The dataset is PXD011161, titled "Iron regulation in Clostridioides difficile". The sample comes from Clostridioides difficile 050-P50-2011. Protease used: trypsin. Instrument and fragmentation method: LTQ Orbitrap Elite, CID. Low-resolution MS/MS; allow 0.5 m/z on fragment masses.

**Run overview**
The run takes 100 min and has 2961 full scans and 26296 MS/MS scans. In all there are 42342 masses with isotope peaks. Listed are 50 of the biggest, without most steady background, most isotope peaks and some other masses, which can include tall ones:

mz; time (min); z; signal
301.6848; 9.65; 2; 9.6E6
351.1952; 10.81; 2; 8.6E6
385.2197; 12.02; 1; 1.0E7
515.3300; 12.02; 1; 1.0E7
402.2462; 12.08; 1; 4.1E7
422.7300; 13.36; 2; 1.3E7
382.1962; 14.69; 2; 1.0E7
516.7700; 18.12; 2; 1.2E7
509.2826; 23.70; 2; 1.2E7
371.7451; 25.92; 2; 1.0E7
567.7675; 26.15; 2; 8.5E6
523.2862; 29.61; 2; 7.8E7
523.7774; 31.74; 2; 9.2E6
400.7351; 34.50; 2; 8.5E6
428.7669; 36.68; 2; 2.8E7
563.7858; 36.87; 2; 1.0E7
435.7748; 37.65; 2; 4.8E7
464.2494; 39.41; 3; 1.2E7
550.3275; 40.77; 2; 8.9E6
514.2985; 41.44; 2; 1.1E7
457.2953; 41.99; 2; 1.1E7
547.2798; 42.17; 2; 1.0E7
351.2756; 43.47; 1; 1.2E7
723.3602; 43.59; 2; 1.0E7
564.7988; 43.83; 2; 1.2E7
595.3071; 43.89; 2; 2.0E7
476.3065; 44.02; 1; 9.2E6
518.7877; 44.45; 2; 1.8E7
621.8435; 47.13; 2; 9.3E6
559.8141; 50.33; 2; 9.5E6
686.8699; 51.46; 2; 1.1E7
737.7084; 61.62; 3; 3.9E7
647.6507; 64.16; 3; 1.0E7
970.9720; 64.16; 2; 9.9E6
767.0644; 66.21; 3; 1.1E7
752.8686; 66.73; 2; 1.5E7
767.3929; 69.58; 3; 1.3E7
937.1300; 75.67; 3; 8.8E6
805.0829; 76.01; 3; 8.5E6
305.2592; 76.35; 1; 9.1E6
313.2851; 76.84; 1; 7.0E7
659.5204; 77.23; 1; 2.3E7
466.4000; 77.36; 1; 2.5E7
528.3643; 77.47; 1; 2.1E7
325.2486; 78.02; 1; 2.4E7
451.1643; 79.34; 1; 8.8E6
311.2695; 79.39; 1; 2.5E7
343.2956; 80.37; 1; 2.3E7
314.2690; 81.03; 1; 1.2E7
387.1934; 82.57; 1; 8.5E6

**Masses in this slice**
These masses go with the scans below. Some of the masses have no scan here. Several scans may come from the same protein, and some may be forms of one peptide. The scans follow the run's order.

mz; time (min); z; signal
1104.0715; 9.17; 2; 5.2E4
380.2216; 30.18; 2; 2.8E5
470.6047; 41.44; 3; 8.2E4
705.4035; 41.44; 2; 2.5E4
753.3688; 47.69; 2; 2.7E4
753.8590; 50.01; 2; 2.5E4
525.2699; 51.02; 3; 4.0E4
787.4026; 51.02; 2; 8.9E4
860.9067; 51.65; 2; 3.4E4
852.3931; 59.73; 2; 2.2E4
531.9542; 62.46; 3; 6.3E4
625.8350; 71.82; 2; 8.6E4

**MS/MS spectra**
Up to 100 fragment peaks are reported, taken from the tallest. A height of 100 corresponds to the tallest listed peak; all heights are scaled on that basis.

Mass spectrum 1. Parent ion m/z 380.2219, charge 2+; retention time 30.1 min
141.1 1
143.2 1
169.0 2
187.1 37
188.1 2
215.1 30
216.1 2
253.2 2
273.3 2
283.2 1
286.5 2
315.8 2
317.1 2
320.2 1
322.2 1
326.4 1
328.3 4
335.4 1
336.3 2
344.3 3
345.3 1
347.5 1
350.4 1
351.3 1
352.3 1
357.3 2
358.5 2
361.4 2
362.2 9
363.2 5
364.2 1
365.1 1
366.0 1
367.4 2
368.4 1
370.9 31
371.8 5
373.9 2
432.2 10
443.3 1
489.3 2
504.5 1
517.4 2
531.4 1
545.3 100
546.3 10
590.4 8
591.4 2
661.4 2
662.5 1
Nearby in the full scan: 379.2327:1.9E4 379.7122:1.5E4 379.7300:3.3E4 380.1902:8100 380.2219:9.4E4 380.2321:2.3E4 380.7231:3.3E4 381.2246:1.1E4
Best candidate: TIIDAAR
Reliability: moderate, 75%
Close rivals: nothing close
Protein: Flagellar biosynthesis protein FlhA (flhA, A0AB74QEE4), if the peptide is right
Marked peaks: a2 (187.1), b2 (215.1), y3 (317.1), b3 (328.3), prec-H2O 2+ (370.9), y4 (432.2), y5 (545.3), y5 iso1 (546.3)

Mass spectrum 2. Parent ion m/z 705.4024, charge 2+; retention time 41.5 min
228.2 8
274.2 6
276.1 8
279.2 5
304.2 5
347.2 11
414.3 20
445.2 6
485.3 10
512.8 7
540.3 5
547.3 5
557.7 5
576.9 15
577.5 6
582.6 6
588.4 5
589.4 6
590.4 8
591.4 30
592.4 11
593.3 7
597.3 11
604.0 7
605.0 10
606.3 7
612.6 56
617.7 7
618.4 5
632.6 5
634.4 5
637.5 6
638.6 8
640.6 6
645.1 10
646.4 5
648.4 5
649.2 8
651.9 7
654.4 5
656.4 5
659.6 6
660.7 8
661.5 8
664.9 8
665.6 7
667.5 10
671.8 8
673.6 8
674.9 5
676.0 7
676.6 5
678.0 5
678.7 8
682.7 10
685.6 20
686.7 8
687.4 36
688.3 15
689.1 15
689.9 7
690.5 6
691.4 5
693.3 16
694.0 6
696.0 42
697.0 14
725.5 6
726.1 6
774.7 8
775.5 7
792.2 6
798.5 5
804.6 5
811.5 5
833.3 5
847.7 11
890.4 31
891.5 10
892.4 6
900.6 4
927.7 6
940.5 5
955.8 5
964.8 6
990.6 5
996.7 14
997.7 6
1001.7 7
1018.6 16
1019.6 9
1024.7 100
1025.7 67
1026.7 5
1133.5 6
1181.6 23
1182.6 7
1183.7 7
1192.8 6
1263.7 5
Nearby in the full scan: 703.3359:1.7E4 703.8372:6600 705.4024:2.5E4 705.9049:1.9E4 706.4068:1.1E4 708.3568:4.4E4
Best candidate: GEAKPELSLAPVAK
Reliability: very strong, 99%
Close rivals: nothing close
Protein: Phosphoglycerate kinase (pgk, Q181T8)
Marked peaks: y4 (414.3), y5 (485.3), y11 2+ (576.9), y12 2+ or b6 (612.6), y7-H2O (667.5), y7 (685.6), y7 iso1 (686.7), prec-H2O 2+ (696.0), b7 (725.5), y8 (798.5), y9 (927.7), b10 (996.7), b10 iso1 (997.7), y10 (1024.7), y10 iso1 (1025.7), b12 (1192.8)

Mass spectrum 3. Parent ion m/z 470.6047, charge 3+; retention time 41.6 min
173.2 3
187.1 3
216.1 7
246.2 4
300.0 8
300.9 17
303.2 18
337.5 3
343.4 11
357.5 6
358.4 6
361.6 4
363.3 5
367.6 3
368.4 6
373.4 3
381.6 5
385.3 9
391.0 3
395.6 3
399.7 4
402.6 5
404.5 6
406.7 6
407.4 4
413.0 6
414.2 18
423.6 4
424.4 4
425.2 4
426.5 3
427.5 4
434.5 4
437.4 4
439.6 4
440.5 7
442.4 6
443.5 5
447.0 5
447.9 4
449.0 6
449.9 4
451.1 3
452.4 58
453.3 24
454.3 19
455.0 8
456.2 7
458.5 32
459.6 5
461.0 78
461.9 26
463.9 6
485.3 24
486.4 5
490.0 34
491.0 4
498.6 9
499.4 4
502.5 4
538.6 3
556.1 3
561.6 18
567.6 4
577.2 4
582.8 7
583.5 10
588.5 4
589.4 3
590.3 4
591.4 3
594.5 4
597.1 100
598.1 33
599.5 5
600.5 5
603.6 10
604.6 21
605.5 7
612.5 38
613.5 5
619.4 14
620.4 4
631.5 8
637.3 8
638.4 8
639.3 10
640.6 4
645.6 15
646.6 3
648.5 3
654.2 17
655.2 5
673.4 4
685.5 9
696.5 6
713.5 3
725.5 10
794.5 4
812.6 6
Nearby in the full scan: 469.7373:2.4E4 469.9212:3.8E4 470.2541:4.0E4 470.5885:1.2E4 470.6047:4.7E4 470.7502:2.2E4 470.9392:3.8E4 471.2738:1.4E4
The same neutral mass as scan 2, at another charge and at about the same time. Shared peaks include that scan's b7, y4, y5 and y7.
Best candidate: GEAKPELSLAPVAK
Reliability: very strong, 99%
Close rivals: nothing close
Protein: Phosphoglycerate kinase (pgk, Q181T8)
Marked peaks: b2 (187.1), y7 2+ (343.4), y11 3+ (385.3), y4 (414.2), y5 (485.3), y5 iso1 (486.4), b10-H2O 2+ (490.0), b12 2+ (597.1), y12-H2O 2+ (603.6), y12 2+ (612.5), y7 (685.5), b7 (725.5)

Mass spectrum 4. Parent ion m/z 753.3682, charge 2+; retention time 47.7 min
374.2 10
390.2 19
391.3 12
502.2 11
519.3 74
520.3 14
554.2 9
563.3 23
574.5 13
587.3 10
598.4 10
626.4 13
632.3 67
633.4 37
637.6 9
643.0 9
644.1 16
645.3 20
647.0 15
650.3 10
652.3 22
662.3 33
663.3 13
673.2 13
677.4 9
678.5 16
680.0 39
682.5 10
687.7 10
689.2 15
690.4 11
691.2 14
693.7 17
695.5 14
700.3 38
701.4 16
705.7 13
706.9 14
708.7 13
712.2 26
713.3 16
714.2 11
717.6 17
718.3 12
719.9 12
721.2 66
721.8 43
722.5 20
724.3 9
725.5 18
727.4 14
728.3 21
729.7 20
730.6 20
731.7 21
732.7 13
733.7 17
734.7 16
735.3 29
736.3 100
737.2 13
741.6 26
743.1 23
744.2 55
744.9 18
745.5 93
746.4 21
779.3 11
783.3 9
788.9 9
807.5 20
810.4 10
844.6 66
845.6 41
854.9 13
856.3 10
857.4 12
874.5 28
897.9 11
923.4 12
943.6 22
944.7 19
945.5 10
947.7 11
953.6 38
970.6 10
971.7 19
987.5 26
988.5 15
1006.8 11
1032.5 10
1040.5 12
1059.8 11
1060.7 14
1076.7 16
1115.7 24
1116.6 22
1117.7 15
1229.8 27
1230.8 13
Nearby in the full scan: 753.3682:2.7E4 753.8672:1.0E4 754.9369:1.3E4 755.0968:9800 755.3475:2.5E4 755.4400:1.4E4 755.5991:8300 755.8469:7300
Best candidate: M(ox)ENGDVVLLENTR
Reliability: very strong, 99%
Close rivals: nothing close
Protein: Phosphoglycerate kinase (pgk, Q181T8)
Marked peaks: b3-NH3 (374.2), y3 (390.2), y4 (519.3), y4 iso1 (520.3), b5 (563.3), y5 (632.3), y5 iso1 (633.4), b6-NH3 (645.3), b6 (662.3), b6 iso1 (663.3), y12 2+ (680.0), prec-H2O 2+ (744.2), y6 (745.5), y6 iso1 (746.4), y7 (844.6), y7 iso1 (845.6), b8-NH3 (857.4), b8 (874.5), y8 (943.6), b9 (987.5), b9 iso1 (988.5), y10 (1115.7), y11 (1229.8), y11 iso1 (1230.8)

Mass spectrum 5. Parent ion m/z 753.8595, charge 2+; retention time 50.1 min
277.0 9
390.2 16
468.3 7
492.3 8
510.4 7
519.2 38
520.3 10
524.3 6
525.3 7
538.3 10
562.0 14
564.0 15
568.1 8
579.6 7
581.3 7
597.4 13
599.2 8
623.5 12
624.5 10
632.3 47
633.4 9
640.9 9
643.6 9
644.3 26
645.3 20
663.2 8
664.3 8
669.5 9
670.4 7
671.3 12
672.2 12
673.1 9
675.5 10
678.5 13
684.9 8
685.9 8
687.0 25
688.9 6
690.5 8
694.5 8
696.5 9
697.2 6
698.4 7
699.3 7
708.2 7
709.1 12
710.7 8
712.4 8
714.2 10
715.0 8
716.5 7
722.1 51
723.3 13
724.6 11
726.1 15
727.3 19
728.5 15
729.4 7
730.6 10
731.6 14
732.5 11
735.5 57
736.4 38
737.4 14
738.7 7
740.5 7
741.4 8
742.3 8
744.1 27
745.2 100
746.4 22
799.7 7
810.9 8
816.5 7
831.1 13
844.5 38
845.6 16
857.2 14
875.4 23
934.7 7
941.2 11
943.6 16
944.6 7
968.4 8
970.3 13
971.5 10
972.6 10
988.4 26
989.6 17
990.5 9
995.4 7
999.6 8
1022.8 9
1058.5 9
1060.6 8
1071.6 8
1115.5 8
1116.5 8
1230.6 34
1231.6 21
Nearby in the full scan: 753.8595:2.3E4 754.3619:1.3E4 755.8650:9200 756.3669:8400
Compared with scan 4, this peptide measures about 0.98 Da heavier. The peaks in common include scan 4's y3, y4, y5, y7, y8 and y10.
Best candidate: M(ox)EN(deam)GDVVLLENTR
Reliability: strong, 95%
Close rivals: nothing close
Protein: Phosphoglycerate kinase (pgk, Q181T8)
Marked peaks: b2 (277.0), y3 (390.2), y4 (519.2), y4 iso1 (520.3), b5 (564.0), y5 (632.3), y5 iso1 (633.4), b6 (663.2), y7 (844.5), y7 iso1 (845.6), b8 (875.4), y8 (943.6), y8 iso1 (944.6), b9 (988.4), b9 iso1 (989.6), y9 (1058.5), y10 (1115.5), y11 (1230.6), y11 iso1 (1231.6)

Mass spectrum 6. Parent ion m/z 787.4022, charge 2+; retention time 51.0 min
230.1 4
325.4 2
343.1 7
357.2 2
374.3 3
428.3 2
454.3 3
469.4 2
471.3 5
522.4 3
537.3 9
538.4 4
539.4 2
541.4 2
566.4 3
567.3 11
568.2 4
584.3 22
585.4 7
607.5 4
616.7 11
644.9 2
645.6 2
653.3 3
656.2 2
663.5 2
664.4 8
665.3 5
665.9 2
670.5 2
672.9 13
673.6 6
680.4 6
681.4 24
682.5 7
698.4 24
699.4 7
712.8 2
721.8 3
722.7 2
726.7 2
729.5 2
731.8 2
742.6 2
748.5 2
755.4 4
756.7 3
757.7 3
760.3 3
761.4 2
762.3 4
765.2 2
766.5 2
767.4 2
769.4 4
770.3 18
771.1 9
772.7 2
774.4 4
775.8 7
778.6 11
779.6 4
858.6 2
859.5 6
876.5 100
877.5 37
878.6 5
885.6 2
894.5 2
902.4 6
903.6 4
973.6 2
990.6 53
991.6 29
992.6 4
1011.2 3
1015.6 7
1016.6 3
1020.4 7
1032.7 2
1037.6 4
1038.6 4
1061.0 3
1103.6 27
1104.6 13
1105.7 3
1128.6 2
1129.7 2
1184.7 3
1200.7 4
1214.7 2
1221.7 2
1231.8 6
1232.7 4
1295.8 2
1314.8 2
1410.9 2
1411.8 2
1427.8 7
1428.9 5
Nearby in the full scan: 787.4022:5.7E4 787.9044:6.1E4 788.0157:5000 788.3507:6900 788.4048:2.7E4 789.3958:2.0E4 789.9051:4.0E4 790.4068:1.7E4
Best candidate: DNLQLNPNQYNIK
Reliability: very strong, 99%
Close rivals: nothing close
Protein: Flagellar biosynthesis protein FlhA (flhA, A0AB74QEE4)
Marked peaks: b2 (230.1), b3 (343.1), y3 (374.3), b4-NH3 (454.3), b4 (471.3), y4 (537.3), b5-H2O (566.4), b5-NH3 (567.3), b5-NH3 iso1 (568.2), b5 (584.3), b5 iso1 (585.4), y10 2+ (616.7), y11 2+ (672.9), b6-H2O (680.4), b6-NH3 (681.4), b6-NH3 iso1 (682.5), b6 (698.4), b6 iso1 (699.4), prec-H2O 2+ (778.6), y7-NH3 (859.5), y7 (876.5), y7 iso1 (877.5), y8 (990.6), y8 iso1 (991.6), b9 (1037.6), y9 (1103.6), y9 iso1 (1104.6), b10 (1200.7), y10-NH3 (1214.7), b12 (1427.8), b12 iso1 (1428.9)

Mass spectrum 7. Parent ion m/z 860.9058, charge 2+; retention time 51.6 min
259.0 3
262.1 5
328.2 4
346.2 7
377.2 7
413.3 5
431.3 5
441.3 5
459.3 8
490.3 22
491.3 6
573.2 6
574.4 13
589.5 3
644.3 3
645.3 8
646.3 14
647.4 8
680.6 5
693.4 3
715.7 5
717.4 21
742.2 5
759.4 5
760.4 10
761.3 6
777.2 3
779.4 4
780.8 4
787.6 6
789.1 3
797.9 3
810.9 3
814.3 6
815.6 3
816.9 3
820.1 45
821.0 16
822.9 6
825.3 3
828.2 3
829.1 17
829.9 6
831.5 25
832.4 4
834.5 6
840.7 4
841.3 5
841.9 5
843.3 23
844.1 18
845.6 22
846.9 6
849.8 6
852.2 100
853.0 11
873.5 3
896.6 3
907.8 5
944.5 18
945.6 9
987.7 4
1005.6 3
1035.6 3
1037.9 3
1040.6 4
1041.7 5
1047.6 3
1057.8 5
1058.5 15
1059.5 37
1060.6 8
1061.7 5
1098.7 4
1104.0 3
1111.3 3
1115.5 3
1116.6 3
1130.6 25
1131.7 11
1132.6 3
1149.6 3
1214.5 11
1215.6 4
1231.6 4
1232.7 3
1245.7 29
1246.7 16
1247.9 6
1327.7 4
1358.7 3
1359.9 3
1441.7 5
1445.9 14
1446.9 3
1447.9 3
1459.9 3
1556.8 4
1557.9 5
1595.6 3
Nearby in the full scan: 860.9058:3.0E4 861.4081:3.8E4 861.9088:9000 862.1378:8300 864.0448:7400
Best candidate: QM(ox)SIDADLNAGVIDDK
Reliability: very strong, 99%
Close rivals: nothing close
Protein: Flagellar biosynthesis protein FlhA (flhA, A0AB74QEE4)
Marked peaks: b2-NH3 (259.0), y2 (262.1), b3-NH3 (346.2), y3 (377.2), b4-NH3 (459.3), y4 (490.3), y4 iso1 (491.3), b5-H2O (573.2), b5-NH3 (574.4), y5 (589.5), b6-H2O (644.3), b6-NH3 (645.3), y6 (646.3), y6 iso1 (647.4), y7 (717.4), b7-H2O (759.4), b7-NH3 (760.4), b7-NH3 iso1 (761.3), y8 (831.5), y8 iso1 (832.4), prec-H2O 2+ (852.2), y9 (944.5), y9 iso1 (945.6), b10-NH3 (1058.5), y10 (1059.5), y10 iso1 (1060.6), b11-NH3 (1115.5), y11 (1130.6), y11 iso1 (1131.7), b12-NH3 (1214.5), b12-NH3 iso1 (1215.6), b12 (1231.6), b12 iso1 (1232.7), y12 (1245.7), y12 iso1 (1246.7), b13-NH3 (1327.7), y13 (1358.7), b14-H2O (1441.7), y14 (1445.9), y14 iso1 (1446.9), b15-H2O (1556.8)

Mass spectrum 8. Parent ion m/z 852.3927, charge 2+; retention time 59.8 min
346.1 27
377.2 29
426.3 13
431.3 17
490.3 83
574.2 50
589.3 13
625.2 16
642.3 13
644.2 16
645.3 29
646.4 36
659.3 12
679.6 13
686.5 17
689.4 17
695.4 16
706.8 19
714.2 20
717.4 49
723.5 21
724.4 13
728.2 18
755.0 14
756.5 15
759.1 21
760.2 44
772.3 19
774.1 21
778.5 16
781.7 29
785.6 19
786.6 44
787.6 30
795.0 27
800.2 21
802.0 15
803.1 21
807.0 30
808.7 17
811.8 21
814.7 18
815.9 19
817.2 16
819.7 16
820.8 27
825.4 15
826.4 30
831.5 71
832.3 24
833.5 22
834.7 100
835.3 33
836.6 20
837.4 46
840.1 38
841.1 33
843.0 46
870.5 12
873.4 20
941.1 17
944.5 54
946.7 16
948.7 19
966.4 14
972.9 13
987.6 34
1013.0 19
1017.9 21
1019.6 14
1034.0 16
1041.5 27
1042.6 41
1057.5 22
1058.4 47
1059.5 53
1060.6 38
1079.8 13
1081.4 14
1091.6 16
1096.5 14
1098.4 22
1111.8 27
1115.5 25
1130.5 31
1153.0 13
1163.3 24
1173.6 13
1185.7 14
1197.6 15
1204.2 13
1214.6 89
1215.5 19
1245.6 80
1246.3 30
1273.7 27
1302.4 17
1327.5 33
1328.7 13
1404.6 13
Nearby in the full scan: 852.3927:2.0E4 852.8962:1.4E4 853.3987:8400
Compared with scan 7, the neutral mass is about 17.03 Da lighter. The peaks in common include scan 7's y5, y6, y7, y8, y9, y10, y11 and y12. Shifted by that mass: scan 7's b12 to 1214.6.
Best candidate: (pyro)-QM(ox)SIDADLNAGVIDDK
Reliability: very strong, 99%
Close rivals: nothing close
Protein: Flagellar biosynthesis protein FlhA (flhA, A0AB74QEE4)
Marked peaks: b3 (346.1), y3 (377.2), a4 (431.3), y4 (490.3), b5 (574.2), y5 (589.3), b6 (645.3), y6 (646.4), y7 (717.4), y14 2+ (723.5), b7 (760.2), y8 (831.5), prec-H2O 2+ (843.0), b8 (873.4), y9 (944.5), b9 (987.6), b10-NH3 or y10-H2O (1041.5), b10 (1058.4), y10 (1059.5), y10 iso1 (1060.6), b11-NH3 (1098.4), b11 (1115.5), y11 (1130.5), b12-NH3 (1197.6), b12 (1214.6), b12 iso1 (1215.5), y12 (1245.6), b13 (1327.5)

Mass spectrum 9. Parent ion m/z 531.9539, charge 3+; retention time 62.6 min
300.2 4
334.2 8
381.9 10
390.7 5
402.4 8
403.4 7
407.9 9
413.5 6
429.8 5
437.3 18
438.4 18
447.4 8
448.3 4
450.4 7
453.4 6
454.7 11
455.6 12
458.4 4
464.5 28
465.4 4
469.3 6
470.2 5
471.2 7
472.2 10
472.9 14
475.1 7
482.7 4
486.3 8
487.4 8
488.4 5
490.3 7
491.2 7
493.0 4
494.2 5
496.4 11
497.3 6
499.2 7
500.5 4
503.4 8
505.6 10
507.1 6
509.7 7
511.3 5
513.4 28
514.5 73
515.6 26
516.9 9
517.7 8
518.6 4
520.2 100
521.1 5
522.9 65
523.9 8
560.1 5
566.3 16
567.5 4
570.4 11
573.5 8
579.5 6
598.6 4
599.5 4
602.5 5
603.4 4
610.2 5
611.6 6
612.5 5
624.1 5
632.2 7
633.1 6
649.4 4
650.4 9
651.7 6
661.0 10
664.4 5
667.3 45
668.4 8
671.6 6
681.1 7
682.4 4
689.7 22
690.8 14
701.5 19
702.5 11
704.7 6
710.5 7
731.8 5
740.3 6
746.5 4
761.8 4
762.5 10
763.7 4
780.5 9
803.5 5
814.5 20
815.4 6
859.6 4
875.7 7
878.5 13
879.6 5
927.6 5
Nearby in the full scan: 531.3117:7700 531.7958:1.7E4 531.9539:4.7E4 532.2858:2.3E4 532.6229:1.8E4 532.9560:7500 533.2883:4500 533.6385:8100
Best candidate: NTKDIELLTEYVR
Reliability: very strong, 99%
Close rivals: nothing close
Protein: Flagellar biosynthesis protein FlhA (flhA, A0AB74QEE4)
Marked peaks: y6-H2O 2+ (381.9), b7 2+ (407.9), y3 (437.3), b8 2+ (464.5), b9 2+ (514.5), y4 (566.3), y4 iso1 (567.5), b10-H2O 2+ (570.4), b11 2+ (661.0), y5 (667.3), y5 iso1 (668.4), b6 or b12-H2O 2+ (701.5), y6 (780.5), b7 (814.5), b7 iso1 (815.4), b8 (927.6)

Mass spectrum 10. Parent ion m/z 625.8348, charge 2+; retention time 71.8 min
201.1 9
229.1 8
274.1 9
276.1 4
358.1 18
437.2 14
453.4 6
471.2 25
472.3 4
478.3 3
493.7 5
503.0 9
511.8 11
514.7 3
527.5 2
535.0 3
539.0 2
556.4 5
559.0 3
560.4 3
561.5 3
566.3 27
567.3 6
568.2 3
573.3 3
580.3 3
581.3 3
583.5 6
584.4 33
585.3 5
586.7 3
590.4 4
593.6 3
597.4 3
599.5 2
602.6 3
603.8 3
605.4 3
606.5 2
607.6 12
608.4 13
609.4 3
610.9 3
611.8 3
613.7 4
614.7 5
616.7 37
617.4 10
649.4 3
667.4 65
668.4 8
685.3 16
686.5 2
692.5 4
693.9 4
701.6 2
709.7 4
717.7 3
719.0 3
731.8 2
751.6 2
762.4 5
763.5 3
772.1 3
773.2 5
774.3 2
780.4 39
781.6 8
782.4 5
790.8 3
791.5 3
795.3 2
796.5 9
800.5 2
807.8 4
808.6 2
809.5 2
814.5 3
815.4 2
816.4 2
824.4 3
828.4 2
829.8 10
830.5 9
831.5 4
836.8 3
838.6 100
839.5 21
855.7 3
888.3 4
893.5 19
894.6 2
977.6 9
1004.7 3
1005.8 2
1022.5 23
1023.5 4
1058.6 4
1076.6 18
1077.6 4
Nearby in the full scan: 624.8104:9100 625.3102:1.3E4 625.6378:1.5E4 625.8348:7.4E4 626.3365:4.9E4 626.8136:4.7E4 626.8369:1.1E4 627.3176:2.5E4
Relative to scan 9, this peptide measures about 343.18 Da lighter. The peaks in common include scan 9's y3, y4, y5 and y6. Shifted by that mass: that scan's b7 to 471.2 (b4 here), b8 to 584.4 (b5 here).
Best candidate: DIELLTEYVR
Reliability: very strong, 99%
Close rivals: nothing close
Protein: Flagellar biosynthesis protein FlhA (flhA, A0AB74QEE4)
Marked peaks: a2 (201.1), b2 (229.1), y2 (274.1), b3 (358.1), y3 (437.2), b4 (471.2), b4 iso1 (472.3), y8-H2O 2+ (503.0), y8 2+ (511.8), y4 (566.3), y4 iso1 (567.3), b5 (584.4), b5 iso1 (585.3), prec-H2O 2+ (616.7), y5 (667.4), y5 iso1 (668.4), b6 (685.3), b6 iso1 (686.5), y6-H2O (762.4), y6 (780.4), y7 (893.5), y7 iso1 (894.6), b8 (977.6), y8 (1022.5), y8 iso1 (1023.5), b9-H2O (1058.6), b9 (1076.6), b9 iso1 (1077.6)

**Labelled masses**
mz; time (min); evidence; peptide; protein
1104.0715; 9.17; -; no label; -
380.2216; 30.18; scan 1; TIIDAAR (uncertain); flhA, if the peptide is right
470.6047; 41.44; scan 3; GEAKPELSLAPVAK; pgk
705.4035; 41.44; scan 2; GEAKPELSLAPVAK; pgk
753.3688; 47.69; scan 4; M(ox)ENGDVVLLENTR; pgk
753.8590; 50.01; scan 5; M(ox)EN(deam)GDVVLLENTR; pgk
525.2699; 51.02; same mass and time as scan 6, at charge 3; DNLQLNPNQYNIK; flhA
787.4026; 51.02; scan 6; DNLQLNPNQYNIK; flhA
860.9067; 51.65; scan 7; QM(ox)SIDADLNAGVIDDK; flhA
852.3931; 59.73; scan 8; (pyro)-QM(ox)SIDADLNAGVIDDK; flhA
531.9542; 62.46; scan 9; NTKDIELLTEYVR; flhA
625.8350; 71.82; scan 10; DIELLTEYVR; flhA

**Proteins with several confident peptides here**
- Scans 2, 3, 4 and 5: 2 peptides of Phosphoglycerate kinase (pgk, Q181T8). These scans cover residues 68-81 and 111-123 of its 400 residues.
- Scans 6, 7, 8, 9 and 10: 4 peptides of Flagellar biosynthesis protein FlhA (flhA, A0AB74QEE4). These scans cover residues 149-164, 396-408 and 554-566 of its 691 residues. Scan 1 may belong here too.